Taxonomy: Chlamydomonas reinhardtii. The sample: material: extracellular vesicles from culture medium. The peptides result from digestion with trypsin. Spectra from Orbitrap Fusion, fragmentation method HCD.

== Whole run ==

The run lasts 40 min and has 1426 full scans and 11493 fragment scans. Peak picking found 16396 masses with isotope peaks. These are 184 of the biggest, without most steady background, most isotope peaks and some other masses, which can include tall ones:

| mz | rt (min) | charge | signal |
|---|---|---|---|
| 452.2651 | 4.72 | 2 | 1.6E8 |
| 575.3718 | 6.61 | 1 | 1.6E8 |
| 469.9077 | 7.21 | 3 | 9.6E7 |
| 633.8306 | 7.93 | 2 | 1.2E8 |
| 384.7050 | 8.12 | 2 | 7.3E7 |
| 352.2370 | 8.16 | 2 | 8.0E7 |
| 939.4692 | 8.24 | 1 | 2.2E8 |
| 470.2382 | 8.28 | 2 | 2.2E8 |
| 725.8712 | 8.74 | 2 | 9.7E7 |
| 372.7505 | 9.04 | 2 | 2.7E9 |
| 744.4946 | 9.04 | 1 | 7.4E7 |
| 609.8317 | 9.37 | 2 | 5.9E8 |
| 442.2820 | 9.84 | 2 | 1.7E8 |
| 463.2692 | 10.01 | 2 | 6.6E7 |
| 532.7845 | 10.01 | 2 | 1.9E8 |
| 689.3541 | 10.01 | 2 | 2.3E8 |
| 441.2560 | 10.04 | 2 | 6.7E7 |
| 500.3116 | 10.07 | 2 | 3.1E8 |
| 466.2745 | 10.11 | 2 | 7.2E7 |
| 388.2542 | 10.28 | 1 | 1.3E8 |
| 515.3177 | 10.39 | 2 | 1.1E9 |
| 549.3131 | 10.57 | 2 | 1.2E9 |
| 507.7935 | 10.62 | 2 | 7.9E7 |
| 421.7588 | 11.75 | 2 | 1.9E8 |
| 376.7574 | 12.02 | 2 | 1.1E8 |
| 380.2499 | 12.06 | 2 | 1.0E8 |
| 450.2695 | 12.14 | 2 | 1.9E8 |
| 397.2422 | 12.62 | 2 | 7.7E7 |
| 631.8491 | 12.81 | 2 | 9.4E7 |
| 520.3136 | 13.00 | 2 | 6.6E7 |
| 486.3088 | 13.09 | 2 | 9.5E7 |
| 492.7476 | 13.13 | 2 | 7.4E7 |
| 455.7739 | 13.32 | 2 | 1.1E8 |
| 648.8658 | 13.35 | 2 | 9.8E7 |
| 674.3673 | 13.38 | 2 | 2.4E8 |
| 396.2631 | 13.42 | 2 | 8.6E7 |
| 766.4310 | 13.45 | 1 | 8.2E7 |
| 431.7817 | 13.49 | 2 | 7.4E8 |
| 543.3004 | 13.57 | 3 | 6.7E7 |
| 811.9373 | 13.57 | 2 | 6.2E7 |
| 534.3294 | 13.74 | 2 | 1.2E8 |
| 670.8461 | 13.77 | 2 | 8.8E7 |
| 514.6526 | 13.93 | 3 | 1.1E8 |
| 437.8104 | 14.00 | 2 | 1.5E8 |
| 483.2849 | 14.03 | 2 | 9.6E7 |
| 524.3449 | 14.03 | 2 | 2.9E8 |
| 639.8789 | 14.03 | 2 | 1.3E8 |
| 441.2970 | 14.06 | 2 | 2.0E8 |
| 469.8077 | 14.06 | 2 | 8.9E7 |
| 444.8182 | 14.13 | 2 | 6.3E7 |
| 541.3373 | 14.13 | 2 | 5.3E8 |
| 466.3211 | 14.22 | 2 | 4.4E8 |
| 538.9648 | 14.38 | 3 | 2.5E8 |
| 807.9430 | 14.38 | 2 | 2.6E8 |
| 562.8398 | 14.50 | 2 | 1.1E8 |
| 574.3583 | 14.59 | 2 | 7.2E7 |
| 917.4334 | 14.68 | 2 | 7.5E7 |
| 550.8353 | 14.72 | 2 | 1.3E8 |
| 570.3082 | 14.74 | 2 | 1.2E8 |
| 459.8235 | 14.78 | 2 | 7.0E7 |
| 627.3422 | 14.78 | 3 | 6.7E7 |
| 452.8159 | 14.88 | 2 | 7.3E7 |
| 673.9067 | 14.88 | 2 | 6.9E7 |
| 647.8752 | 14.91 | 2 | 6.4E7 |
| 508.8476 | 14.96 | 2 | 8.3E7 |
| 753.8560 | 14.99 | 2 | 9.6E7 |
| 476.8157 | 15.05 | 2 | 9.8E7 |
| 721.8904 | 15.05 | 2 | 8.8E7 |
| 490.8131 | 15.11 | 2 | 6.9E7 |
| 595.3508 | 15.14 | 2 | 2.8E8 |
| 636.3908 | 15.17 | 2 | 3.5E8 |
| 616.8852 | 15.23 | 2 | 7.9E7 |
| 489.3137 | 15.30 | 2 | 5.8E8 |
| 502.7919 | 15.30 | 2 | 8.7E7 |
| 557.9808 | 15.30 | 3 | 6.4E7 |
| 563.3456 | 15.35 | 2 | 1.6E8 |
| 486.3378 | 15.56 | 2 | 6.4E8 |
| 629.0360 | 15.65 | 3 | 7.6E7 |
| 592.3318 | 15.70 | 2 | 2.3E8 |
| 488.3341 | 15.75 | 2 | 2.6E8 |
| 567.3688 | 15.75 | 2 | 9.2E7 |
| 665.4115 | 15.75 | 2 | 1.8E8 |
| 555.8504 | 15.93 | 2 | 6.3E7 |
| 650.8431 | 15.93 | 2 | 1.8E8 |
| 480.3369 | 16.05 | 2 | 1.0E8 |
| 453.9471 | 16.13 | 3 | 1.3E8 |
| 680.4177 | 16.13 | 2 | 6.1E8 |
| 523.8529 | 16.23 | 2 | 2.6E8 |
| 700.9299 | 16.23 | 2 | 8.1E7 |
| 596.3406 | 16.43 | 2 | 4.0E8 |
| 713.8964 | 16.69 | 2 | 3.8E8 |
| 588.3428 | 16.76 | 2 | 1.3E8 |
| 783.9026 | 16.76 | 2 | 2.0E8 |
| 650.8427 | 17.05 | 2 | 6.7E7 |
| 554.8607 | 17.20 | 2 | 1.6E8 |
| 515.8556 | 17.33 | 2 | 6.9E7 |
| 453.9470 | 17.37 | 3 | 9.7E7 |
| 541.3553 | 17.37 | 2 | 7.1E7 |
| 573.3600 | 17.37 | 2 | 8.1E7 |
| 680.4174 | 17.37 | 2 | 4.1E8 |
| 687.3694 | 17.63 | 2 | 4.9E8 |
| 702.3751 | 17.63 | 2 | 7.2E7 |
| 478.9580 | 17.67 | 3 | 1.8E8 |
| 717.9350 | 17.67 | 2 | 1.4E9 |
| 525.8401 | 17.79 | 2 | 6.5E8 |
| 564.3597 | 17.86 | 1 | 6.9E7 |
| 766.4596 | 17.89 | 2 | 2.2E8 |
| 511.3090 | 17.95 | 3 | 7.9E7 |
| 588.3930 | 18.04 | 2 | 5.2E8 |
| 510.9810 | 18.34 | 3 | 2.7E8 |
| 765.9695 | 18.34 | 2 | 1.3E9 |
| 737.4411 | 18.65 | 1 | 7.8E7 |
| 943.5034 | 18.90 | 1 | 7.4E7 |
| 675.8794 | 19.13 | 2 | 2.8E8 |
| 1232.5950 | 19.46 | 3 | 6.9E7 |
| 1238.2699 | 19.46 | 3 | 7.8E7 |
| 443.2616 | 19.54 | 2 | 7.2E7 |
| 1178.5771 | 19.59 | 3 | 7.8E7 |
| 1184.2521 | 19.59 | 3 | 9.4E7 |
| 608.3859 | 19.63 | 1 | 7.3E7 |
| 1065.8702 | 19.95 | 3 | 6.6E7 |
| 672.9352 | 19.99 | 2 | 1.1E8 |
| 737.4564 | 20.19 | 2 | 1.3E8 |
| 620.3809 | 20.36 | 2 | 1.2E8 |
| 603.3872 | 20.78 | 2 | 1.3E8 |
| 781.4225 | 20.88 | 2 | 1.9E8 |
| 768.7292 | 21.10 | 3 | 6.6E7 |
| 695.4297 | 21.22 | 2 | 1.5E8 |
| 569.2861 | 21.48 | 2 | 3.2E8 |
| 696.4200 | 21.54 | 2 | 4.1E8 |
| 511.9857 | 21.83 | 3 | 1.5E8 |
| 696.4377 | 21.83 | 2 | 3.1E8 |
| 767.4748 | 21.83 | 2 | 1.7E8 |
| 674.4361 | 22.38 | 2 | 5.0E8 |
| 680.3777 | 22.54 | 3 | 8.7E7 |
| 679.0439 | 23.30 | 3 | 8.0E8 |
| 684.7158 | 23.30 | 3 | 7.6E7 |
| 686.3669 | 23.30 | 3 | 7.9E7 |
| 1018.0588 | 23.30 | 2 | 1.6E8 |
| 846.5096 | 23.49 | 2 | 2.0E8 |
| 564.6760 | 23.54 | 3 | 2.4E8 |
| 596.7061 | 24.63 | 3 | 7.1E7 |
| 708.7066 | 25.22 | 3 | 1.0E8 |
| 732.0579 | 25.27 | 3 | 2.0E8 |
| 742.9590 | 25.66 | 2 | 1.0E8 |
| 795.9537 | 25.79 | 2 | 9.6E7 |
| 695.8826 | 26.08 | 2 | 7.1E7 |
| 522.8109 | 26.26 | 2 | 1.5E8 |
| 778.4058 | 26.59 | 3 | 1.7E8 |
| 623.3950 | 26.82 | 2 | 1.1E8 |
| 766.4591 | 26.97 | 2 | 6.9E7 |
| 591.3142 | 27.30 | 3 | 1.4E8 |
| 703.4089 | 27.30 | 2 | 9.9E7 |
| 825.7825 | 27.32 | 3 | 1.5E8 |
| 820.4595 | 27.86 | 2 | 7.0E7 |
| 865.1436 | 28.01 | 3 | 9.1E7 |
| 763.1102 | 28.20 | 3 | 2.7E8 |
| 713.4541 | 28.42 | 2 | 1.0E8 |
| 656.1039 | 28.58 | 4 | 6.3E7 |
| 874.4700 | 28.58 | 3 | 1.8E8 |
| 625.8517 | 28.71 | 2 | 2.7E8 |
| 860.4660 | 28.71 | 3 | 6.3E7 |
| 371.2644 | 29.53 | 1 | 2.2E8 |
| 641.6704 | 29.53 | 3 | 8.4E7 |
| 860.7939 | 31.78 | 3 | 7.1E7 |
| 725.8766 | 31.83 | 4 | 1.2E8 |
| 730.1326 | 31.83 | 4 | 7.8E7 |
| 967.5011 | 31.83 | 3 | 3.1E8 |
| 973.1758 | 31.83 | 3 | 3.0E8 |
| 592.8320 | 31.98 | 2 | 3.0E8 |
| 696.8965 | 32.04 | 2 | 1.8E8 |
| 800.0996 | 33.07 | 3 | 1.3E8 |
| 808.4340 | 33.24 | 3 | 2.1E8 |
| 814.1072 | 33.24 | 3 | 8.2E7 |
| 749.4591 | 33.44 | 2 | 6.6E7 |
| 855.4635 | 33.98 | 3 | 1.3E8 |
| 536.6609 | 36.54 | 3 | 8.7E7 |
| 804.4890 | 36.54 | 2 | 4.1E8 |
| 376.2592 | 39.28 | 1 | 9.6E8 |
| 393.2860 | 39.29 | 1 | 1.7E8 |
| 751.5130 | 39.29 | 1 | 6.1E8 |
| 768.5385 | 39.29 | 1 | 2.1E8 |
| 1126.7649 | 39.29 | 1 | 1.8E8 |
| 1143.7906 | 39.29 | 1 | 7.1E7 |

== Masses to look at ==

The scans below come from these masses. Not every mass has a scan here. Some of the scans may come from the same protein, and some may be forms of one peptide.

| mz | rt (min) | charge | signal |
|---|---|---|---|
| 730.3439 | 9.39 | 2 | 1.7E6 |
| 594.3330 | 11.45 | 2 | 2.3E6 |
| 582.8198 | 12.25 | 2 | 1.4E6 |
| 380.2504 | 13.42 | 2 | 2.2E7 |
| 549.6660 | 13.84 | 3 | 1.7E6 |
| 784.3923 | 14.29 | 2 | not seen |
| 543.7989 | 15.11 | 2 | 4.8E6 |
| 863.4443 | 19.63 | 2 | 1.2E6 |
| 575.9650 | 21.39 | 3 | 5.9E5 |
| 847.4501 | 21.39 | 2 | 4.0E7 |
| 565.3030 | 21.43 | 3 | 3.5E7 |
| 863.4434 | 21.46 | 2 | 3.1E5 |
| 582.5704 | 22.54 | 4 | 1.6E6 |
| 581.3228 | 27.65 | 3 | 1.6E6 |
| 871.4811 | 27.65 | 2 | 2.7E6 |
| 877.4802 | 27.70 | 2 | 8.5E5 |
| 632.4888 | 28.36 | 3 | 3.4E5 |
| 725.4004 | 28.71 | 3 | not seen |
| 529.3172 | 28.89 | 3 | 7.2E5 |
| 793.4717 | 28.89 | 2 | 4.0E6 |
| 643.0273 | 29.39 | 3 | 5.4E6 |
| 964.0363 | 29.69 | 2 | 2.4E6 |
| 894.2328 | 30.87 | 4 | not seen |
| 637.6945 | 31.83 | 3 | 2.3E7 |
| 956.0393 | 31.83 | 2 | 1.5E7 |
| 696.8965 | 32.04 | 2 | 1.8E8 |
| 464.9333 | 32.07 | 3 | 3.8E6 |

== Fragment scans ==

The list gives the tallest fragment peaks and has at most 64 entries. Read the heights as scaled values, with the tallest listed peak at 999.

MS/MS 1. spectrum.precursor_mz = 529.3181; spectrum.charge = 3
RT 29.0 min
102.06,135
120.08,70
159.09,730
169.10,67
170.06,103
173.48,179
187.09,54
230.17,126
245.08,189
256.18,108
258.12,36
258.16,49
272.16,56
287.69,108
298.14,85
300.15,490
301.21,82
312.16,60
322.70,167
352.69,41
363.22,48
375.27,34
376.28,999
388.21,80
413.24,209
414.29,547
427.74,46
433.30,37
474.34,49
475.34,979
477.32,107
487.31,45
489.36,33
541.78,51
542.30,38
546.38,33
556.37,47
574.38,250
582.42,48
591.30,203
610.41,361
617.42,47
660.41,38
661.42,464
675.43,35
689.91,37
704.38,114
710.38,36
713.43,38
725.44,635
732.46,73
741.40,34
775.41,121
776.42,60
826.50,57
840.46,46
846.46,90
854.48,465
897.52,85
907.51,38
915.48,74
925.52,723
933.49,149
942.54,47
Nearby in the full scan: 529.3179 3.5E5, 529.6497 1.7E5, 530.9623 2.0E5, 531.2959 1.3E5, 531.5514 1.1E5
Likeliest peptide: (tmt)-ALPVDEAWVK(tmt)
Conf.: almost certain
From: Phosphoinositide phospholipase C (plc, I6PEB9)
Assigned peaks: y1 at 376.28, y2 at 475.34, W immonium at 159.09, b7 at 925.52, b5 at 725.44, b2 at 414.29, b6 at 854.48, y3 at 661.42, b4 at 610.41, internal DE at 245.08, y3-NH3²⁺ at 322.70, E immonium at 102.06, tag ion at 230.17, a7 at 897.52, b1 at 301.21, y4 at 732.46, internal PVD at 312.16, a4 at 582.42, b7-H2O at 907.51, internal AW at 258.12

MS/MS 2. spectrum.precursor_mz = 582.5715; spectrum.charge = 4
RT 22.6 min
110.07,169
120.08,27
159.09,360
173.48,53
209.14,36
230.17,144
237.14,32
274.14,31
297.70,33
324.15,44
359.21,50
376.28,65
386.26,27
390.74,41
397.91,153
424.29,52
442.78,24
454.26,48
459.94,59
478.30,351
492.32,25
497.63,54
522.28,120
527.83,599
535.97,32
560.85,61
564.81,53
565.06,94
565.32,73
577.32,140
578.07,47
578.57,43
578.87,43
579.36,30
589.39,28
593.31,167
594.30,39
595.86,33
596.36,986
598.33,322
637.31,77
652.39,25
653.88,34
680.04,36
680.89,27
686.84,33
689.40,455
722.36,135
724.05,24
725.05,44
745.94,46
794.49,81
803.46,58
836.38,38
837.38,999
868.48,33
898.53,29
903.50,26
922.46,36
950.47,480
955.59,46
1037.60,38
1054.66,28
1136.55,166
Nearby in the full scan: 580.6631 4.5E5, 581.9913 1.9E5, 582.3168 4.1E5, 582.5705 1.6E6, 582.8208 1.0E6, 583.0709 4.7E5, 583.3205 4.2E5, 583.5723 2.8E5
Likeliest peptide: (tmt)-EYAEDIWHVK(tmt)PARPSA
Conf.: almost certain
From: Alpha-1,4 glucan phosphorylase (PHOA, Q2VA40)
Assigned peaks: b5 at 837.38, y9²⁺ at 596.36, y8²⁺ at 527.83, b6 at 950.47, y10²⁺ at 689.40, W immonium at 159.09, y7²⁺ at 478.30, y6 at 598.33, H immonium at 110.07, b3 at 593.31, b7 at 1136.55, y9³⁺ at 397.91, tag ion at 230.17, b10³⁺ at 577.32, b4 at 722.36, b2 at 522.28, b8²⁺ at 637.31, a3 at 565.32, y10³⁺ at 459.94, y12²⁺ at 803.46, y11³⁺ at 497.63, b1 at 359.21, y11²⁺ at 745.94, y7 at 955.59, internal WH at 324.15, internal HV-CO at 209.14, b9²⁺ at 686.84, internal HV at 237.14, y12³⁺ at 535.97, y3 at 274.14, y8 at 1054.66, y10-NH3²⁺ at 680.89, y14²⁺ at 903.50

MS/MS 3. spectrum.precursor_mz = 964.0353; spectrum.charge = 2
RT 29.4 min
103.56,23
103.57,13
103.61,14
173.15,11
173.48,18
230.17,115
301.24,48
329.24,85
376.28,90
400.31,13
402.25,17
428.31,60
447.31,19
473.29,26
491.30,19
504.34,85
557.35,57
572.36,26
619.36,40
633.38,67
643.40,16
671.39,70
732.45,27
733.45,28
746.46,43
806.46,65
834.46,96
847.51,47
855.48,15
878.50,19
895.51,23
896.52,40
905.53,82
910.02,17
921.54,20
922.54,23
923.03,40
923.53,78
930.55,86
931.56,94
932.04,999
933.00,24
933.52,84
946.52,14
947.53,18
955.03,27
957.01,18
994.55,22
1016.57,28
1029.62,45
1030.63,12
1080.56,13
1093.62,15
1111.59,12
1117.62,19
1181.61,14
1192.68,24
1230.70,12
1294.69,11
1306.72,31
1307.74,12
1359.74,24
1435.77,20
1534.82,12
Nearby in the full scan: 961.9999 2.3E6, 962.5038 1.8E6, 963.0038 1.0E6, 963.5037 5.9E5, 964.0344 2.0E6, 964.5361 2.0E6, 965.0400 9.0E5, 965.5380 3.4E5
Likeliest peptide: (tmt)-VVENYVM(ox)TIEGAK(tmt)
Conf.: almost certain
From: Flagellar associated protein (CHLRE_12g544450v5, A0A2K3D6N5)
Assigned peaks: prec-CH4SO²⁺ at 932.04, tag ion at 230.17, b5 at 834.46, y7-CH4SO M+1 at 931.56, y1 at 376.28, y7-CH4SO at 930.55, b1 at 329.24, y3 at 504.34, b6 at 933.52, a6 at 905.53, b4 at 671.39, y4 at 633.38, a5 at 806.46, b2 at 428.31, b3 at 557.35, a1 at 301.24, y6 at 847.51, y8-CH4SO at 1029.62, y5 at 746.46, y10-CH4SO at 1306.72, b7-CH4SO at 1016.57, prec-H2O²⁺ at 955.03, b10-CH4SO at 1359.74, y9-CH4SO at 1192.68, y7 at 994.55, y11-CH4SO at 1435.77, y2 at 447.31, b8-CH4SO at 1117.62, a4 at 643.40, y8 at 1093.62, b8 at 1181.61, b7 at 1080.56, a2 at 400.31, b9-CH4SO at 1230.70, b9 at 1294.69

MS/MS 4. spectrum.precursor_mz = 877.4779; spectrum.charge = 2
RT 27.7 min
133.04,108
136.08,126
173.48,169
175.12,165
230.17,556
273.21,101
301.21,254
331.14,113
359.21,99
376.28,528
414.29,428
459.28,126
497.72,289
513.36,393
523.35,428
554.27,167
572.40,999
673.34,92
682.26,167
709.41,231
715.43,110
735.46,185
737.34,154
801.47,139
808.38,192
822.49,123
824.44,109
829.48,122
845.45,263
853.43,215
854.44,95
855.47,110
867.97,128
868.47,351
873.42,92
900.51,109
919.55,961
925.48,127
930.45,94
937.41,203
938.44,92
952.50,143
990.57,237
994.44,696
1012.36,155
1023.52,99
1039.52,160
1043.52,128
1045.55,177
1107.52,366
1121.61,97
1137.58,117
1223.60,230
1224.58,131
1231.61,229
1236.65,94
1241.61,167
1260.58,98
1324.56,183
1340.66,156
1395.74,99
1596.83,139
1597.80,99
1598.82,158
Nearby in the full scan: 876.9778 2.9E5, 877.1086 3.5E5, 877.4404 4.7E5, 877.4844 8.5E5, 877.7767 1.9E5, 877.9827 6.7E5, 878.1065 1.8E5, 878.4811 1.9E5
Likeliest peptide: (tmt)-ALVW(ox)NTDADFK(tmt)
Conf.: highly likely
From: Flagellar associated protein (CHLRE_12g544450v5, A0A2K3D6N5)
Assigned peaks: tag ion at 230.17, y1 at 376.28, y2 at 523.35, b2 at 414.29, b3 at 513.36, prec-H2O²⁺ at 868.47, b1 at 301.21, y4 at 709.41, y8-H2O at 1223.60, b9 at 1231.61, b7 at 1045.55, y8 at 1241.61, y7 at 1039.52, y9 at 1340.66, y8-NH3 at 1224.58, y6 at 925.48, b5 at 829.48, b4 at 715.43, y5 at 824.44, a1 at 273.21

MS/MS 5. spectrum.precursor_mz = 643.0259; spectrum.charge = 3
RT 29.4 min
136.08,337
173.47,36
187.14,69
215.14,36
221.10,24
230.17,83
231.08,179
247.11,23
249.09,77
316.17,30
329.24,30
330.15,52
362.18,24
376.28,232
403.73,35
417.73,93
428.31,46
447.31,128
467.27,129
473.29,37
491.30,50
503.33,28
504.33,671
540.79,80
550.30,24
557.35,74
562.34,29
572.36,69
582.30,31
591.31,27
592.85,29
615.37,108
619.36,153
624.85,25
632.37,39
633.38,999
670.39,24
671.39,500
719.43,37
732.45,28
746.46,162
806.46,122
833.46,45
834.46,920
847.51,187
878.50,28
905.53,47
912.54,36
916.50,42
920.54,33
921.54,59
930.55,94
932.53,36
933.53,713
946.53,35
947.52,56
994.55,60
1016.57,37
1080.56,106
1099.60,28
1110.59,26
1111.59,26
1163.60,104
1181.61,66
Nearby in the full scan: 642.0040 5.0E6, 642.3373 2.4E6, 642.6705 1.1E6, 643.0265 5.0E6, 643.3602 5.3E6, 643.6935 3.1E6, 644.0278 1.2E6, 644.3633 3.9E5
The same neutral mass as scan 3, in a different charge state and at about the same time. Recurring here: scan 3's b8, y1, y2, y3, y4, y5, y6 and y7.
Likeliest peptide: (tmt)-VVENYVM(ox)TIEGAK(tmt)
Conf.: almost certain
From: Flagellar associated protein (CHLRE_12g544450v5, A0A2K3D6N5)
Assigned peaks: y4 at 633.38, b5 at 834.46, b6 at 933.53, y3 at 504.33, b4 at 671.39, Y immonium at 136.08, y1 at 376.28, y6 at 847.51, internal M(ox)T-H2O at 231.08, y5 at 746.46, y2 at 447.31, a5 at 806.46, y4-H2O at 615.37, b7 at 1080.56, b8-H2O at 1163.60, y7-CH4SO at 930.55, tag ion at 230.17, internal M(ox)T at 249.09, b3 at 557.35, internal TI-CO at 187.14, b8 at 1181.61, y7 at 994.55, a6 at 905.53, b2 at 428.31, b6-NH3 at 916.50, b7-CH4SO at 1016.57, internal TI at 215.14, b1 at 329.24, internal M(ox)T-CO at 221.10, internal M(ox)TI at 362.18, internal VM(ox) at 247.11

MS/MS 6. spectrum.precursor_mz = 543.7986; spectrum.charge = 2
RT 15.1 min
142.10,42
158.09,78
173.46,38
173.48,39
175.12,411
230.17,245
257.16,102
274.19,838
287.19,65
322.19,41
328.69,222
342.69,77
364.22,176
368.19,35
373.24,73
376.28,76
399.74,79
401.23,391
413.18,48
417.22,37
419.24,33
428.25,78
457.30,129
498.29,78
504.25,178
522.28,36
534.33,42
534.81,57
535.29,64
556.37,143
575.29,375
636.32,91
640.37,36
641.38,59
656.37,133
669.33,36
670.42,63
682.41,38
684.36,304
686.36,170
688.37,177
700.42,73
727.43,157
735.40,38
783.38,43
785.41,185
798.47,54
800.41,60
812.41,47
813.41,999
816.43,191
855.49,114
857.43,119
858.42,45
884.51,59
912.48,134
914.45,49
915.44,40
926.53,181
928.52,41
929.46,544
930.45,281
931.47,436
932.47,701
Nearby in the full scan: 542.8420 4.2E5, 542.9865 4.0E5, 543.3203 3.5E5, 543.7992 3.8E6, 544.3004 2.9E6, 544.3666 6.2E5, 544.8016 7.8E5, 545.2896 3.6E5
Likeliest peptide: (tmt)-GNPWEVR
Conf.: almost certain
From: Alpha-1,4 glucan phosphorylase (PHOA, Q2VA40)
Assigned peaks: b5 at 813.41, y2 at 274.19, y1 at 175.12, b2 at 401.23, b4 at 684.36, tag ion at 230.17, a5 at 785.41, y5 at 686.36, b6 at 912.48, a4 at 656.37, y2-NH3 at 257.16, y1-NH3 at 158.09, b3 at 498.29, a2 at 373.24, b1 at 287.19, prec-NH3²⁺ at 535.29, y6 at 800.41, internal PWE at 413.18, y6-NH3 at 783.38, y5-NH3 at 669.33

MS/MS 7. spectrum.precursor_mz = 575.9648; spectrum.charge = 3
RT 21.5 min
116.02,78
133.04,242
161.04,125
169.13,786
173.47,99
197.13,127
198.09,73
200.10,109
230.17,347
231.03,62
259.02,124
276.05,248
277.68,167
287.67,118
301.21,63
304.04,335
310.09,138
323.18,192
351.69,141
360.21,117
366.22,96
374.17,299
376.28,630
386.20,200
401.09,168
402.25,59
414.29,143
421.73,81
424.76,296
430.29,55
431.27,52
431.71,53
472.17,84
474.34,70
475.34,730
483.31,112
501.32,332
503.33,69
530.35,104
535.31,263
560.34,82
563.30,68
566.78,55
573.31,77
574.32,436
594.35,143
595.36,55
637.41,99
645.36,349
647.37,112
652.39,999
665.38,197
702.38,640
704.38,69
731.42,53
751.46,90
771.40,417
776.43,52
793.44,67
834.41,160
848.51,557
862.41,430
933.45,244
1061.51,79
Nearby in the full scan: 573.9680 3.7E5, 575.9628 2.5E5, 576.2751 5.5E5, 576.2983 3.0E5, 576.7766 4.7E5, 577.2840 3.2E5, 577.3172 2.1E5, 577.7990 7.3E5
Likeliest peptide: (tmt)-ALC(cam)AGC(cam)AQAW(diox)K(tmt)
Conf.: highly likely
From: Flagellar associated protein (CHLRE_12g544450v5, A0A2K3D6N5)
Assigned peaks: b5 at 702.38, y1 at 376.28, b3 at 574.32, b6 at 862.41, b4 at 645.36, tag ion at 230.17, b7 at 933.45, C(cam) immonium at 133.04, y3 at 665.38, y2 at 594.35, b2 at 414.29, y3-H2O at 647.37, b8 at 1061.51, y4 at 793.44, b1 at 301.21

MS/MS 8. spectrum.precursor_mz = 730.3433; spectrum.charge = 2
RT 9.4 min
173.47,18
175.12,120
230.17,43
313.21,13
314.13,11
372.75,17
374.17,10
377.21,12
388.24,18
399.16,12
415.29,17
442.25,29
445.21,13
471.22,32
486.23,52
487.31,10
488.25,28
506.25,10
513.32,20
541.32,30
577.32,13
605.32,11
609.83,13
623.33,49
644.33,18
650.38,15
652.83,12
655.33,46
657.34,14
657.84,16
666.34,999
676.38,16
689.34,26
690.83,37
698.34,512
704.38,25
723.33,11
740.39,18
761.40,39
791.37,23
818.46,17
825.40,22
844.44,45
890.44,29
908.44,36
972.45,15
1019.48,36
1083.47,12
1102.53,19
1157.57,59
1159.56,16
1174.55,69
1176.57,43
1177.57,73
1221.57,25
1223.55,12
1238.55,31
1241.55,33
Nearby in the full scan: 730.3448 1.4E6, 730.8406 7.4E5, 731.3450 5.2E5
Likeliest peptide: (tmt)-M(ox)EVYGM(ox)PTDR
Conf.: highly likely
From: Phosphoinositide phospholipase C (plc, I6PEB9)
Assigned peaks: prec-CH4SO²⁺ at 698.34, y1 at 175.12, tag ion at 230.17, b5-CH4SO at 761.40, y9-CH4SO at 1019.48, b6-CH4SO at 908.44, y4-NH3 at 471.22, b3-CH4SO at 541.32, y8-CH4SO at 890.44, b2-CH4SO at 442.25, y4 at 488.25, b9-CH4SO at 1221.57, b4-CH4SO at 704.38, y7-CH4SO at 791.37, b5 at 825.40, a3 at 577.32, b1 at 377.21, y9 at 1083.47, b3 at 605.32, b2 at 506.25, y3-NH3 at 374.17

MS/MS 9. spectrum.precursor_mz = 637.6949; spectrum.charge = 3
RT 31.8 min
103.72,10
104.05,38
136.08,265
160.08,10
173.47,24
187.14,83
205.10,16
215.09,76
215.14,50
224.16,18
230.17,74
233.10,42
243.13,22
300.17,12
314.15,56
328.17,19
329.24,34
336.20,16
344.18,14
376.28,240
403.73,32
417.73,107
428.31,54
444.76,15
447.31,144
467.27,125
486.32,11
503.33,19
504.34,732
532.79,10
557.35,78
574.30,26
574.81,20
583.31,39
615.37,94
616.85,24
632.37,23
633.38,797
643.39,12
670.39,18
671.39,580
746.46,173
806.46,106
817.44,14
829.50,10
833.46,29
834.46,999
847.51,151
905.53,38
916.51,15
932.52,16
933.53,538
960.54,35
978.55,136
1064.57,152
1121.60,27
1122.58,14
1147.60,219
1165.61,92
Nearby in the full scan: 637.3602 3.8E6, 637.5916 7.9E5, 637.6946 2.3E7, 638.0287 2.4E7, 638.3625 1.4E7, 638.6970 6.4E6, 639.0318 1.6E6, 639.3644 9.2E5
Compared with scan 5, the neutral mass is about 15.99 Da lighter. The peaks in common include scan 5's b5, b6, y1, y2, y3, y4, y5 and y6. Moved by the same mass: scan 5's b7 to 1064.57, b8 to 1165.61, y7 to 978.55.
Likeliest peptide: (tmt)-VVENYVMTIEGAK(tmt)
Conf.: almost certain
From: Flagellar associated protein (CHLRE_12g544450v5, A0A2K3D6N5)
Assigned peaks: b5 at 834.46, y4 at 633.38, y3 at 504.34, b4 at 671.39, b6 at 933.53, Y immonium at 136.08, y1 at 376.28, b8-H2O at 1147.60, y5 at 746.46, b7 at 1064.57, y6 at 847.51, y2 at 447.31, y7 at 978.55, a5 at 806.46, y4-H2O at 615.37, b8 at 1165.61, internal TI-CO at 187.14, b3 at 557.35, internal MT-H2O at 215.09, tag ion at 230.17, b2 at 428.31, internal TI at 215.14, internal MT at 233.10, a6 at 905.53, M immonium at 104.05, y7-H2O at 960.54, b1 at 329.24, internal IE at 243.13, y2²⁺ at 224.16, internal MT-CO at 205.10, b6-NH3 at 916.51, internal TIE at 344.18, a4 at 643.39, y3-H2O at 486.32, y6-H2O at 829.50

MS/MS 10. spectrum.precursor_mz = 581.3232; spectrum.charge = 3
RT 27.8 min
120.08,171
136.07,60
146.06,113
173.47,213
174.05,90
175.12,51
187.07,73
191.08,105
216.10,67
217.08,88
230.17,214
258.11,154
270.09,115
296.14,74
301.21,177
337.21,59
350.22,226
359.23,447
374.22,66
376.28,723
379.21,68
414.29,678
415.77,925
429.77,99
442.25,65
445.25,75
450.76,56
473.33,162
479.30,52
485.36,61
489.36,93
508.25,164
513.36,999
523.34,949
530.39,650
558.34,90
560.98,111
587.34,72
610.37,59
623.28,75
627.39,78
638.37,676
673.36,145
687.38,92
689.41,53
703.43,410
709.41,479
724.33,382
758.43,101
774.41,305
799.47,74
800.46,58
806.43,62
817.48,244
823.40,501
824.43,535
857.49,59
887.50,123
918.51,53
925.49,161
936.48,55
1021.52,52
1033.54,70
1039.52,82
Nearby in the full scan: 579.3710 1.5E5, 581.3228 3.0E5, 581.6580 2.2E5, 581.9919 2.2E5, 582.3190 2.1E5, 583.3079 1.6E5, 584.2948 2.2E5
Relative to scan 4, this peptide measures about 11.99 Da lighter. The peaks in common include scan 4's b2, b3, y1, y2, y4, y5, y6 and y7. Moved by the same mass: that scan's b4 to 703.43, b5 to 817.48, b7 to 1033.54.
Likeliest peptide: (tmt)-ALVW(kyn)NTDADFK(tmt)
Conf.: highly likely
From: Flagellar associated protein (CHLRE_12g544450v5, A0A2K3D6N5)
Assigned peaks: b3 at 513.36, y2 at 523.34, y1 at 376.28, b2 at 414.29, y3 at 638.37, y5 at 824.43, y4 at 709.41, b4 at 703.43, b5 at 817.48, tag ion at 230.17, b1 at 301.21, F immonium at 120.08, y6 at 925.49, internal TD at 217.08, y7 at 1039.52, b5-H2O at 799.47, internal DA at 187.07, b7 at 1033.54, internal NT at 216.10, y5-H2O at 806.43, a3 at 485.36, b5-NH3 at 800.46, y7-H2O at 1021.52

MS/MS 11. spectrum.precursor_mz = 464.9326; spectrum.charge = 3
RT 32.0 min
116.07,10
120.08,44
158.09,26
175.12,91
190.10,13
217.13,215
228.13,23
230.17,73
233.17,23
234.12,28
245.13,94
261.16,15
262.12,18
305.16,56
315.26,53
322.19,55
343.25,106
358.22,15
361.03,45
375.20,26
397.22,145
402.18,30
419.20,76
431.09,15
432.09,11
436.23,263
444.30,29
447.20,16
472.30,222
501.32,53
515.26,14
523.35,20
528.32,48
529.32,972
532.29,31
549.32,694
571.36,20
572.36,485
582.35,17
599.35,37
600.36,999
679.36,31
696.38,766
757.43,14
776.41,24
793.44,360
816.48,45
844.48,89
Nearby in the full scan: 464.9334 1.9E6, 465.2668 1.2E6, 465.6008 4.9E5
Likeliest peptide: (tmt)-LEGAPFLNFR
Conf.: almost certain
From: Flagellar associated protein (CHLRE_12g544450v5, A0A2K3D6N5)
Assigned peaks: b4 at 600.36, b3 at 529.32, y5 at 696.38, y4 at 549.32, a4 at 572.36, y6 at 793.44, y3 at 436.23, b2 at 472.30, internal PF-CO at 217.13, y6²⁺ at 397.22, b1 at 343.25, internal PF at 245.13, y1 at 175.12, b6 at 844.48, y3-NH3 at 419.20, tag ion at 230.17, y2-NH3 at 305.16, y2 at 322.19, a1 at 315.26, a3 at 501.32, a6 at 816.48, F immonium at 120.08, y5-NH3 at 679.36, y4-NH3 at 532.29, a2 at 444.30, internal NF-CO at 234.12, internal FLN at 375.20, y1-NH3 at 158.09, y6-NH3 at 776.41, internal LN at 228.13, internal FL-CO at 233.17, internal NF at 262.12, b4-H2O at 582.35, internal FL at 261.16, internal PFL at 358.22

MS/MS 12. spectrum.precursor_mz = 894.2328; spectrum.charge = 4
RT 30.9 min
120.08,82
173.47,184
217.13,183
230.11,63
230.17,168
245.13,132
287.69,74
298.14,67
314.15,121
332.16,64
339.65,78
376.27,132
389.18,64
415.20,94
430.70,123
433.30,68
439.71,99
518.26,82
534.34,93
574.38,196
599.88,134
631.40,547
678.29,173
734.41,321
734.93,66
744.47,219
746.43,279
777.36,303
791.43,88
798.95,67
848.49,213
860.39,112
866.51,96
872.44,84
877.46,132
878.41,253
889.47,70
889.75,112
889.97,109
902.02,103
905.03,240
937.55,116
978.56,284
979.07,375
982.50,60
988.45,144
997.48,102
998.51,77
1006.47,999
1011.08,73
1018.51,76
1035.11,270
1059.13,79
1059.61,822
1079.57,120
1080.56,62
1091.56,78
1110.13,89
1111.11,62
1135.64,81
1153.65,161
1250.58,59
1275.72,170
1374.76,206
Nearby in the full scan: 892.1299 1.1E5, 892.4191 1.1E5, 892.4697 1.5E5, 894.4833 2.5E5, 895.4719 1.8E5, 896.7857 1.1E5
Likeliest peptide: (tmt)-C(cam)QC(cam)VTQP(ox)FSTPFAAK(tmt)PVVTTMDGPTK(tmt) via the M+2 peak
Conf.: highly likely
From: Pherophorin-C1 protein (Q3HTK6)
Assigned peaks: b6 at 1006.47, y16²⁺ at 1059.61, y4 at 631.40, b4 at 777.36, y5 at 746.43, b5 at 878.41, y11 at 1374.76, y3 at 574.38, internal PF-CO at 217.13, b3 at 678.29, tag ion at 230.17, y18²⁺ at 1153.65, b6-H2O at 988.45, internal PF at 245.13, y6 at 877.46, y1 at 376.27, y8 at 1079.57, y14²⁺ at 937.55, b5-H2O at 860.39, y13²⁺ at 902.02, y12²⁺ at 866.51, y17²⁺ at 1110.13, F immonium at 120.08, b2 at 518.26, y3²⁺ at 287.69, y15²⁺ at 1011.08, prec-NH3⁴⁺ at 889.47, internal QP(ox)F at 389.18, internal TQ at 230.11

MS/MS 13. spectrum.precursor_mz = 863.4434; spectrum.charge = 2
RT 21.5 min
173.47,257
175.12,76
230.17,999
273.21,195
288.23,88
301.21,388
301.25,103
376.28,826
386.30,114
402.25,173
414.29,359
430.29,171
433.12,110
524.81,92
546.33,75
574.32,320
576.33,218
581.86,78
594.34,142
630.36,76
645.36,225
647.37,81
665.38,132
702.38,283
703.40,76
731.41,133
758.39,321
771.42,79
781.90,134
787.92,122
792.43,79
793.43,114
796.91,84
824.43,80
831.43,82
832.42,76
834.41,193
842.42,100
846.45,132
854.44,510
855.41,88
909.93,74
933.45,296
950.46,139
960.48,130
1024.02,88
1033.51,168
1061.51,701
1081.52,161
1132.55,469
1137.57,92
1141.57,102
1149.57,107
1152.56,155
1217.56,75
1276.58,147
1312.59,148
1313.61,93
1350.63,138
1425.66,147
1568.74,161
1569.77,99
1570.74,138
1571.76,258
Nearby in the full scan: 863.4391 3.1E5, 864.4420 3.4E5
The same neutral mass as scan 7, at another charge and at about the same time. Shared peaks include scan 7's b4, b5, b7, b8, y1, y2, y3 and y4.
Likeliest peptide: (tmt)-ALC(cam)AGC(cam)AQAW(diox)K(tmt)
Conf.: highly likely
From: Flagellar associated protein (CHLRE_12g544450v5, A0A2K3D6N5)
Assigned peaks: tag ion at 230.17, y1 at 376.28, b8 at 1061.51, prec-H2O²⁺ at 854.44, b9 at 1132.55, b1 at 301.21, b2 at 414.29, b3 at 574.32, b7 at 933.45, b5 at 702.38, b4 at 645.36, y2-H2O at 576.33, a1 at 273.21, a8 at 1033.51, y7 at 1081.52, y8 at 1152.56, y9 at 1312.59, y10 at 1425.66, y2 at 594.34, b10 at 1350.63, y3 at 665.38, a2 at 386.30, y4 at 793.43, y3-H2O at 647.37, a3 at 546.33

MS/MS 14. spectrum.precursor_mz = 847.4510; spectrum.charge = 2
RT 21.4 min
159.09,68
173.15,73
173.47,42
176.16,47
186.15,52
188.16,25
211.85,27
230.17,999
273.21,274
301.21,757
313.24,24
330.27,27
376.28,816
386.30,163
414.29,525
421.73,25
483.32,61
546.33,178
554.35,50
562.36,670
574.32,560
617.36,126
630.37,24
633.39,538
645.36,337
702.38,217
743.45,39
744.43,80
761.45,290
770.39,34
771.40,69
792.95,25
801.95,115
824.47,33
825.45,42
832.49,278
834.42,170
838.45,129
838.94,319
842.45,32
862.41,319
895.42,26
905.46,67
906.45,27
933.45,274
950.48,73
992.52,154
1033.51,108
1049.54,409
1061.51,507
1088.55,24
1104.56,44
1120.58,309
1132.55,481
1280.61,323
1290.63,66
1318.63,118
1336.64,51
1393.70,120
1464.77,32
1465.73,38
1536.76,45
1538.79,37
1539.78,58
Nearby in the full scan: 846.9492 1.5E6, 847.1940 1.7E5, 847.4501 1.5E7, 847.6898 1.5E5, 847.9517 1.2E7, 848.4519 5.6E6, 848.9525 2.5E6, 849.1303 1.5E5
Against scan 13, this peptide measures about 31.98 Da lighter. The peaks in common include that scan's b2, b3, b4, b5, b7, b8, b9 and y1. Moved by the same mass: scan 13's b10 to 1318.63, y2 to 562.36, y3 to 633.39, y4 to 761.45, y7 to 1049.54.
Likeliest peptide: (tmt)-ALC(cam)AGC(cam)AQAWK(tmt)
Conf.: almost certain
From: Flagellar associated protein (CHLRE_12g544450v5, A0A2K3D6N5)
Assigned peaks: tag ion at 230.17, y1 at 376.28, b1 at 301.21, y2 at 562.36, b3 at 574.32, y3 at 633.39, b2 at 414.29, b8 at 1061.51, b9 at 1132.55, y7 at 1049.54, b4 at 645.36, y9 at 1280.61, b6 at 862.41, prec-NH3²⁺ at 838.94, y8 at 1120.58, y4 at 761.45, y5 at 832.49, b7 at 933.45, a1 at 273.21, b5 at 702.38, a3 at 546.33, a6 at 834.42, a2 at 386.30, y6 at 992.52, prec-H2O²⁺ at 838.45, a4 at 617.36, y10 at 1393.70, b10 at 1318.63, a8 at 1033.51, y4-NH3 at 744.43, W immonium at 159.09, a7 at 905.46, a10 at 1290.63, a9 at 1104.56, y4-H2O at 743.45

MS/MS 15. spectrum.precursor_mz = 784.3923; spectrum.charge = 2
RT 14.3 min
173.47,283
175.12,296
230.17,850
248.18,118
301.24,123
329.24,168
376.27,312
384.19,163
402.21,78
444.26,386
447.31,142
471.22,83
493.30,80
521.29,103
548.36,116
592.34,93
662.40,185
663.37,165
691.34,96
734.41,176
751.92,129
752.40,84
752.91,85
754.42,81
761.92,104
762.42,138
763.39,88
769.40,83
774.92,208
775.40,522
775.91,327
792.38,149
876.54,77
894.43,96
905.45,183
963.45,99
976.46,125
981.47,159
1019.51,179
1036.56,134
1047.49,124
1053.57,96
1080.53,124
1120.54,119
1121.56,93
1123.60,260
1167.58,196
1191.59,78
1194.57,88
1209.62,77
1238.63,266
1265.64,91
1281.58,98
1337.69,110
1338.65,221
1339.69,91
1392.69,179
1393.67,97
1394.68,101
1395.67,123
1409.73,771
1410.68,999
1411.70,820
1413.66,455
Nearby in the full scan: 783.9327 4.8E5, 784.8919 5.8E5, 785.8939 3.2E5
Likeliest peptide: (tmt)-GSFAAAC(cam)SVSPER
Conf.: almost certain
From: Glycosyltransferase (CHLRE_16g678997v5, A0A2K3CVX8)
Assigned peaks: tag ion at 230.17, prec-H2O²⁺ at 775.40, y1 at 175.12, b10 at 1167.58, b6 at 734.41, b5 at 663.37, y3-NH3 at 384.19, b8 at 981.47, y9 at 976.46, y10 at 1047.49, b9 at 1080.53, b12 M+2 at 1395.67, b3 at 521.29, b12 M+1 at 1394.68, b8-H2O at 963.45, y12 at 1281.58, b12 at 1393.67, b7 at 894.43, b4 at 592.34, y11 at 1194.57, y4-NH3 at 471.22, a3 at 493.30

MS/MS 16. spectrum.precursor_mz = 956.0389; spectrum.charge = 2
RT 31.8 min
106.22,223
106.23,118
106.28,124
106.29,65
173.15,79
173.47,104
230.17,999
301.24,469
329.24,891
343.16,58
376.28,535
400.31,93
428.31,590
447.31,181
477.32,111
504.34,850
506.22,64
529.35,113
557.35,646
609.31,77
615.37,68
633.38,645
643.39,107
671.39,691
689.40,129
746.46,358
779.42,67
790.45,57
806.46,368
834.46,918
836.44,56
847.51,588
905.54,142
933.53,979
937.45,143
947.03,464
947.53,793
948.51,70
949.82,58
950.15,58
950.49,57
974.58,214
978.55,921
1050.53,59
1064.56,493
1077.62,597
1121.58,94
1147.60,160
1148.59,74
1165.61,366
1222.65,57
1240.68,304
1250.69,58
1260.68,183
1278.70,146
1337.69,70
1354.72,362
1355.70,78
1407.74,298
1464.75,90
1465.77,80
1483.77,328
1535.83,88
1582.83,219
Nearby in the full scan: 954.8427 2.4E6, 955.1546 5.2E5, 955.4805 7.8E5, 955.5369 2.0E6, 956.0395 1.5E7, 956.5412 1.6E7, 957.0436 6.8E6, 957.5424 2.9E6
The same neutral mass as scan 9, at another charge and at about the same time. Recurring here: that scan's b8, y1, y2, y3, y4, y5, y6 and y7.
Likeliest peptide: (tmt)-VVENYVMTIEGAK(tmt)
Conf.: almost certain
From: Flagellar associated protein (CHLRE_12g544450v5, A0A2K3D6N5)
Assigned peaks: tag ion at 230.17, b6 at 933.53, y7 at 978.55, b5 at 834.46, b1 at 329.24, y3 at 504.34, prec-NH3²⁺ at 947.53, b4 at 671.39, b3 at 557.35, y4 at 633.38, y8 at 1077.62, b2 at 428.31, y6 at 847.51, y1 at 376.28, b7 at 1064.56, a1 at 301.24, prec-H2O²⁺ at 947.03, a5 at 806.46, b8 at 1165.61, y10 at 1354.72, y5 at 746.46, y11 at 1483.77, y9 at 1240.68, b10 at 1407.74, y12 at 1582.83, b9-H2O at 1260.68, y2 at 447.31, b8-H2O at 1147.60, b9 at 1278.70, a3 at 529.35, a4 at 643.39, a2 at 400.31, b8-NH3 at 1148.59, y10-NH3 at 1337.69, y4-H2O at 615.37, internal VENY at 506.22, internal VEN at 343.16

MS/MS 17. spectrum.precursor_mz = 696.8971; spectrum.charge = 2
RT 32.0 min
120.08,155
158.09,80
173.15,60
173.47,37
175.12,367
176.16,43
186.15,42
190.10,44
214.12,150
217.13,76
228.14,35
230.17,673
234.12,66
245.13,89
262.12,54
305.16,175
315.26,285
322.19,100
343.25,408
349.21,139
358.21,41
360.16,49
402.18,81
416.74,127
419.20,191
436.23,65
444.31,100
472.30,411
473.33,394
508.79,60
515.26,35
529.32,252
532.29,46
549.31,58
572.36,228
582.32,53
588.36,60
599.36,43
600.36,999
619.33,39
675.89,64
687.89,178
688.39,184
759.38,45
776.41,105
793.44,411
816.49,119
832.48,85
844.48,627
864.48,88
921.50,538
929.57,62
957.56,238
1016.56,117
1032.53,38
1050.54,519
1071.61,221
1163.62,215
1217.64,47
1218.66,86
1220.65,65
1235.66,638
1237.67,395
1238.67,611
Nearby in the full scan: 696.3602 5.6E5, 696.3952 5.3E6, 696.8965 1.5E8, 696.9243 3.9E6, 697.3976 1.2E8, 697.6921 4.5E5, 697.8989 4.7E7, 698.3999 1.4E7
The same neutral mass as scan 11, in a different charge state and at about the same time. The peaks in common include that scan's b3, b4, b6, y1, y2, y3, y4 and y6.
Likeliest peptide: (tmt)-LEGAPFLNFR
Conf.: almost certain
From: Flagellar associated protein (CHLRE_12g544450v5, A0A2K3D6N5)
Assigned peaks: b4 at 600.36, tag ion at 230.17, b6 at 844.48, y8 at 921.50, y9 at 1050.54, b2 at 472.30, y6 at 793.44, b1 at 343.25, y1 at 175.12, a1 at 315.26, b3 at 529.32, b7 at 957.56, a4 at 572.36, b8 at 1071.61, y3-NH3 at 419.20, prec-NH3²⁺ at 688.39, prec-H2O²⁺ at 687.89, y2-NH3 at 305.16, F immonium at 120.08, a6 at 816.49, y6-NH3 at 776.41, y2 at 322.19, a2 at 444.31, internal PF at 245.13, y7 at 864.48, y1-NH3 at 158.09, internal PF-CO at 217.13, internal NF-CO at 234.12, y3 at 436.23, a7 at 929.57, y4 at 549.31, internal NF at 262.12, y4-NH3 at 532.29, internal PFL at 358.21, internal PFLNF at 619.33, y9-H2O at 1032.53, internal LN at 228.14

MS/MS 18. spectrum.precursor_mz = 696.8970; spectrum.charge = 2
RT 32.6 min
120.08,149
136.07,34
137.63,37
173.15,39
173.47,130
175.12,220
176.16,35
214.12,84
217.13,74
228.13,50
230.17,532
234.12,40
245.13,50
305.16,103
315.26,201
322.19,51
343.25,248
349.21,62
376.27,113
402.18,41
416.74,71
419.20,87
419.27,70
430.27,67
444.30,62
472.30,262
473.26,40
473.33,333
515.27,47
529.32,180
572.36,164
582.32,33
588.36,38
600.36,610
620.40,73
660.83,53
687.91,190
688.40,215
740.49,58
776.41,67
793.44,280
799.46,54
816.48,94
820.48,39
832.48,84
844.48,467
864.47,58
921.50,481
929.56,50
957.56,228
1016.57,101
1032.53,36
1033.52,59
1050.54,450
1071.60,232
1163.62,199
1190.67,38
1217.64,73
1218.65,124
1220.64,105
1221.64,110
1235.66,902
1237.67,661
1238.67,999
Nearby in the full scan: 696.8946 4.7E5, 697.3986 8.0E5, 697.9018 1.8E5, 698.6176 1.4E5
The same precursor as scan 17. The peaks in common include scan 17's b7, b8, y1, y2, y6, y7, y8 and y9.
Likeliest peptide: (tmt)-LEGAPFLNFR
Conf.: almost certain
From: Flagellar associated protein (CHLRE_12g544450v5, A0A2K3D6N5)
Assigned peaks: b4 at 600.36, tag ion at 230.17, y8 at 921.50, b6 at 844.48, y9 at 1050.54, y6 at 793.44, b2 at 472.30, b1 at 343.25, b8 at 1071.60, b7 at 957.56, y1 at 175.12, a1 at 315.26, b3 at 529.32, a4 at 572.36, F immonium at 120.08, y2-NH3 at 305.16, a6 at 816.48, y3-NH3 at 419.20, internal PF-CO at 217.13, y6-NH3 at 776.41, a2 at 444.30, y9-NH3 at 1033.52, y7 at 864.47, y2 at 322.19, internal LN at 228.13, internal PF at 245.13, y9-H2O at 1032.53

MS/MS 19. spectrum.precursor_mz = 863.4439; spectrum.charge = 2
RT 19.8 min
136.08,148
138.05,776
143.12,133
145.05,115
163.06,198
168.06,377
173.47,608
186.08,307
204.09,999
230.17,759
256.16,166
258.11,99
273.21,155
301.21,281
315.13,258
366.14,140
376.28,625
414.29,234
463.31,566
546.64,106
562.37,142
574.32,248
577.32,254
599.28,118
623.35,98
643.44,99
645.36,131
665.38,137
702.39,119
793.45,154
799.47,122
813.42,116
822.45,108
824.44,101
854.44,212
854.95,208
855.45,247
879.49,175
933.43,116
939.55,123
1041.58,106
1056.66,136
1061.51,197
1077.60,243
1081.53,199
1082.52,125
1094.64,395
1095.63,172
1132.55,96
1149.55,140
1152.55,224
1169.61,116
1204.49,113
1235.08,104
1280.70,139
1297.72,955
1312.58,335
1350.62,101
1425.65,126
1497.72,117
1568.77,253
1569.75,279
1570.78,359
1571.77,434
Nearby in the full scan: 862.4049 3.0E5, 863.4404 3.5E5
Same neutral mass as scan 7, in a different charge state, but 2 min earlier. Recurring here: that scan's b2, b3, b4, b5, b8, y1, y3 and y4.
Likeliest peptide: (tmt)-ALC(cam)AGC(cam)AQAW(diox)K(tmt)
Conf.: highly likely
From: Flagellar associated protein (CHLRE_12g544450v5, A0A2K3D6N5)
Assigned peaks: tag ion at 230.17, y1 at 376.28, y9 at 1312.58, b1 at 301.21, y2-NH3 at 577.32, b3 at 574.32, b2 at 414.29, y8 at 1152.55, prec-H2O²⁺ at 854.44, y7 at 1081.53, b8 at 1061.51, a1 at 273.21, y4 at 793.45, y3 at 665.38, b4 at 645.36, y10 at 1425.65, b5 at 702.39, b10 at 1350.62, b9 at 1132.55

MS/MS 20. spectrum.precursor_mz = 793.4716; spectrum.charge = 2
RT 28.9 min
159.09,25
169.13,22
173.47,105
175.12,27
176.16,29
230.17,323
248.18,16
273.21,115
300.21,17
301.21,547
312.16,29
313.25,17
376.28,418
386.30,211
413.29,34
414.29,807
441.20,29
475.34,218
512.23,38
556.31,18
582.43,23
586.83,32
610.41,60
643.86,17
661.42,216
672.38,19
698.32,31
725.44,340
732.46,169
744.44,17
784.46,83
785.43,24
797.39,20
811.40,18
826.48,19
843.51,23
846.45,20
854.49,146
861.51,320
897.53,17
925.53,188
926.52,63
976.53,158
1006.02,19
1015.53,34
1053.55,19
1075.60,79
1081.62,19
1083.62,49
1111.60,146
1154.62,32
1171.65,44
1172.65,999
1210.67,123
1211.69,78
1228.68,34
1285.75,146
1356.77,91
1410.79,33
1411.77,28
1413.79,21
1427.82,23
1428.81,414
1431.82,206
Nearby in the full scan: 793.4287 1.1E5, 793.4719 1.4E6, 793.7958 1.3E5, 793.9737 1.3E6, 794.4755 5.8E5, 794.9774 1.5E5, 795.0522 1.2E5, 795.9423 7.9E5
The same neutral mass as scan 1, in a different charge state and at about the same time. Recurring here: scan 1's b4, b5, b6, b7, y1, y2, y3 and y4.
Likeliest peptide: (tmt)-ALPVDEAWVK(tmt)
Conf.: almost certain
From: Phosphoinositide phospholipase C (plc, I6PEB9)
Assigned peaks: y8 at 1172.65, b2 at 414.29, b1 at 301.21, y1 at 376.28, b5 at 725.44, tag ion at 230.17, y5 at 861.51, y2 at 475.34, y3 at 661.42, a2 at 386.30, b7 at 925.53, y4 at 732.46, y6 at 976.53, b8 at 1111.60, b6 at 854.49, y9 at 1285.75, b9 at 1210.67, a1 at 273.21, prec-H2O²⁺ at 784.46, y7 at 1075.60, b4 at 610.41, internal PVDEA at 512.23, y8²⁺ at 586.83, internal PVDEAW at 698.32, internal PVD at 312.16, internal PVDE at 441.20, W immonium at 159.09, a7 at 897.53

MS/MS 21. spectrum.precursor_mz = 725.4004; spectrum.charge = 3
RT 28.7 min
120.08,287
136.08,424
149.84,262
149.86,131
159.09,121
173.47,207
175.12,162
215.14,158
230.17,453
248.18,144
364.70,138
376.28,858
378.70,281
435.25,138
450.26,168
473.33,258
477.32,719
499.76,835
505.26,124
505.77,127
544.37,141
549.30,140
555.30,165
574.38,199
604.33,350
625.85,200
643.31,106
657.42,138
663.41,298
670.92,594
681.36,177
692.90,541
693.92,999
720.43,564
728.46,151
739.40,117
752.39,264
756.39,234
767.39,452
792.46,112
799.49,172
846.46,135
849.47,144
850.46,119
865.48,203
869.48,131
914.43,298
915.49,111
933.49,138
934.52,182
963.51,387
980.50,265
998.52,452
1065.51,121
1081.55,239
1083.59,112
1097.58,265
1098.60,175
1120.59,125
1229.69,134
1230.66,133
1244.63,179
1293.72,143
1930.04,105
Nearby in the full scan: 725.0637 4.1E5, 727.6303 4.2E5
Likeliest peptide: (tmt)-HM(ox)EIIEVINEGWTK(tmt) via the M+1 peak
Conf.: almost certain
From: Alpha-1,4 glucan phosphorylase (PHOA, Q2VA40)
Assigned peaks: y1 at 376.28, b6²⁺ at 499.76, y2 at 477.32, y4 at 720.43, tag ion at 230.17, b6 at 998.52, y6 at 963.51, y3 at 663.41, b4²⁺ at 378.70, b7 at 1097.58, b6-H2O at 980.50, b4 at 756.39, b6-CH4SO at 934.52, y5 at 849.47, b7²⁺ at 549.30, b5²⁺ at 435.25, b5 at 869.48, W immonium at 159.09, b3 at 643.31

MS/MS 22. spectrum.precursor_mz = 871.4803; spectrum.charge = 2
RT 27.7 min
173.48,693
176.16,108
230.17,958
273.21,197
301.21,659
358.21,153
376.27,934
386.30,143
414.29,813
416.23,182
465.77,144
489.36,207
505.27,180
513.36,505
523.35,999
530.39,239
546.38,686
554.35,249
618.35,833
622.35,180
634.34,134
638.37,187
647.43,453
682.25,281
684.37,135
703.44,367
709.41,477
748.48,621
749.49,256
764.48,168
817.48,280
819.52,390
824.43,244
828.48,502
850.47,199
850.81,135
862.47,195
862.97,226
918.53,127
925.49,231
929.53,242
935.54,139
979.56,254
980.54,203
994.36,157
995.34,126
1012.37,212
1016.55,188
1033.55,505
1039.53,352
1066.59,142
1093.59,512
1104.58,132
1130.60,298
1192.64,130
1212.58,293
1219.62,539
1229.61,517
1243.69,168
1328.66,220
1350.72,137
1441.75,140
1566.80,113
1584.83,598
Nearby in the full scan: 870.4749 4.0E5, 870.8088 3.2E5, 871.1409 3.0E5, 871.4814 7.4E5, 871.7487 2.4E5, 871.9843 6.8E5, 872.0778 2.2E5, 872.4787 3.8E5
The same neutral mass as scan 10, in a different charge state and at about the same time. Shared peaks include that scan's b7, y1, y2, y3, y4, y5, y6 and y7.
Likeliest peptide: (tmt)-ALVW(kyn)NTDADFK(tmt)
Conf.: highly likely
From: Flagellar associated protein (CHLRE_12g544450v5, A0A2K3D6N5)
Assigned peaks: y2 at 523.35, tag ion at 230.17, y1 at 376.27, b2 at 414.29, b1 at 301.21, b9 at 1219.62, y8 at 1229.61, b7 at 1033.55, b3 at 513.36, y4 at 709.41, b4 at 703.44, y7 at 1039.53, y8-NH3 at 1212.58, b5 at 817.48, y5 at 824.43, y6 at 925.49, prec-NH3²⁺ at 862.97, y9 at 1328.66, a1 at 273.21, prec-H2O²⁺ at 862.47, y3 at 638.37, a2 at 386.30, y10 at 1441.75, b8 at 1104.58, b6 at 918.53

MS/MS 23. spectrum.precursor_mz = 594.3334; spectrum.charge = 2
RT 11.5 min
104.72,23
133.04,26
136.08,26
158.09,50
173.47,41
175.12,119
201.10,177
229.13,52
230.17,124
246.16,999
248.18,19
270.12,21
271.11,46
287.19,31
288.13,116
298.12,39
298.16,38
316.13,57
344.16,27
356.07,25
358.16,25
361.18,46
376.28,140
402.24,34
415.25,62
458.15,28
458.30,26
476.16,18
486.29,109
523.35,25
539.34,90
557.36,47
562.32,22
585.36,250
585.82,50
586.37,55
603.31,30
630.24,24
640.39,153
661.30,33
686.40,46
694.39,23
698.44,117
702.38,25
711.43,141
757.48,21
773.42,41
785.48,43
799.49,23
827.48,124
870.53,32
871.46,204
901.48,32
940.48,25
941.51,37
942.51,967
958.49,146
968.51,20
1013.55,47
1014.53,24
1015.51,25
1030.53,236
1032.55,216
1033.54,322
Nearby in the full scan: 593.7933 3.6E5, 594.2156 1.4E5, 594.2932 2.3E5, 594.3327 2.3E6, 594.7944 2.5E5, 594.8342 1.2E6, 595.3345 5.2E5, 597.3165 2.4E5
Likeliest peptide: (tmt)-GQAVLEDAR
Conf.: almost certain
From: Ubiquitin-like domain-containing protein (CHLRE_12g554750v5, A0A2K3D5V9)
Assigned peaks: y2 at 246.16, b7 at 942.51, b4 at 585.36, b6 at 827.48, tag ion at 230.17, y1 at 175.12, b5 at 698.44, b3 at 486.29, b2 at 415.25, y2-NH3 at 229.13, y1-NH3 at 158.09, prec-NH3²⁺ at 585.82, a4 at 557.36, b8 at 1013.55, y3 at 361.18, y7 at 773.42, y8 at 901.48, b1 at 287.19, y5 at 603.31, y3-NH3 at 344.16, a3 at 458.30, internal LED at 358.16, y6 at 702.38, a6 at 799.49

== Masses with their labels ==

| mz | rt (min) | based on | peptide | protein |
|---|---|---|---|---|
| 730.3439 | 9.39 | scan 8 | (tmt)-M(ox)EVYGM(ox)PTDR | plc |
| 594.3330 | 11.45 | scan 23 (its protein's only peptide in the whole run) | (tmt)-GQAVLEDAR | Ubiquitin-like domain-containing protein (A0A2K3D5V9) (rests on one peptide) |
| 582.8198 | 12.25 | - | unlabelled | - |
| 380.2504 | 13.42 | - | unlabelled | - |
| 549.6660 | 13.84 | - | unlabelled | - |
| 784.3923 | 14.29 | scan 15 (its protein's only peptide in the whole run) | (tmt)-GSFAAAC(cam)SVSPER | Glycosyltransferase (A0A2K3CVX8) (rests on one peptide) |
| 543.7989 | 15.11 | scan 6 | (tmt)-GNPWEVR | PHOA |
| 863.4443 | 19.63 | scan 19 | (tmt)-ALC(cam)AGC(cam)AQAW(diox)K(tmt) | Flagellar associated protein (A0A2K3D6N5) |
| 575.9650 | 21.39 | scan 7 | (tmt)-ALC(cam)AGC(cam)AQAW(diox)K(tmt) | Flagellar associated protein (A0A2K3D6N5) |
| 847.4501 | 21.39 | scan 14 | (tmt)-ALC(cam)AGC(cam)AQAWK(tmt) | Flagellar associated protein (A0A2K3D6N5) |
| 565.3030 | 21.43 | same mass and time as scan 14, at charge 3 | (tmt)-ALC(cam)AGC(cam)AQAWK(tmt) | Flagellar associated protein (A0A2K3D6N5) |
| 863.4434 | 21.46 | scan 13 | (tmt)-ALC(cam)AGC(cam)AQAW(diox)K(tmt) | Flagellar associated protein (A0A2K3D6N5) |
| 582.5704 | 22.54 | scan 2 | (tmt)-EYAEDIWHVK(tmt)PARPSA | PHOA |
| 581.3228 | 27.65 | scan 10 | (tmt)-ALVW(kyn)NTDADFK(tmt) | Flagellar associated protein (A0A2K3D6N5) |
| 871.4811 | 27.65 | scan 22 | (tmt)-ALVW(kyn)NTDADFK(tmt) | Flagellar associated protein (A0A2K3D6N5) |
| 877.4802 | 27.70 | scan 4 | (tmt)-ALVW(ox)NTDADFK(tmt) | Flagellar associated protein (A0A2K3D6N5) |
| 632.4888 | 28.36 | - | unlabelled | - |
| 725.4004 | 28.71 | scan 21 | (tmt)-HM(ox)EIIEVINEGWTK(tmt) via the M+1 peak | PHOA |
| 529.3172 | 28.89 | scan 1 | (tmt)-ALPVDEAWVK(tmt) | plc |
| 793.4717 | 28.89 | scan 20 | (tmt)-ALPVDEAWVK(tmt) | plc |
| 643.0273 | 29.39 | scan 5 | (tmt)-VVENYVM(ox)TIEGAK(tmt) | Flagellar associated protein (A0A2K3D6N5) |
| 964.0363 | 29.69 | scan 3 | (tmt)-VVENYVM(ox)TIEGAK(tmt) | Flagellar associated protein (A0A2K3D6N5) |
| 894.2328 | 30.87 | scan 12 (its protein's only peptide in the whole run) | (tmt)-C(cam)QC(cam)VTQP(ox)FSTPFAAK(tmt)PVVTTMDGPTK(tmt) via the M+2 peak | Pherophorin-C1 protein (Q3HTK6) (rests on one peptide) |
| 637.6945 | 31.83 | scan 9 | (tmt)-VVENYVMTIEGAK(tmt) | Flagellar associated protein (A0A2K3D6N5) |
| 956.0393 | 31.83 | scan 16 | (tmt)-VVENYVMTIEGAK(tmt) | Flagellar associated protein (A0A2K3D6N5) |
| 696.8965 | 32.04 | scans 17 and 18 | (tmt)-LEGAPFLNFR | Flagellar associated protein (A0A2K3D6N5) |
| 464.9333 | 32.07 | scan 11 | (tmt)-LEGAPFLNFR | Flagellar associated protein (A0A2K3D6N5) |

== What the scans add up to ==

- Scans 1, 8 and 20: 2 peptides of Phosphoinositide phospholipase C (plc, I6PEB9). These scans cover residues 386-395 and 476-485 of its 501 residues.
- Scans 2, 6 and 21: 3 peptides of Alpha-1,4 glucan phosphorylase (PHOA, Q2VA40). These scans cover residues 215-221, 425-438 and 857-872 of its 872 residues.
- Scans 3, 4, 5, 7, 9, 10, 11, 13, 14, 16, 17, 18, 19 and 22: 4 peptides of Flagellar associated protein (CHLRE_12g544450v5, A0A2K3D6N5). These scans cover residues 320-332, 565-574, 587-597 and 621-631 of its 784 residues.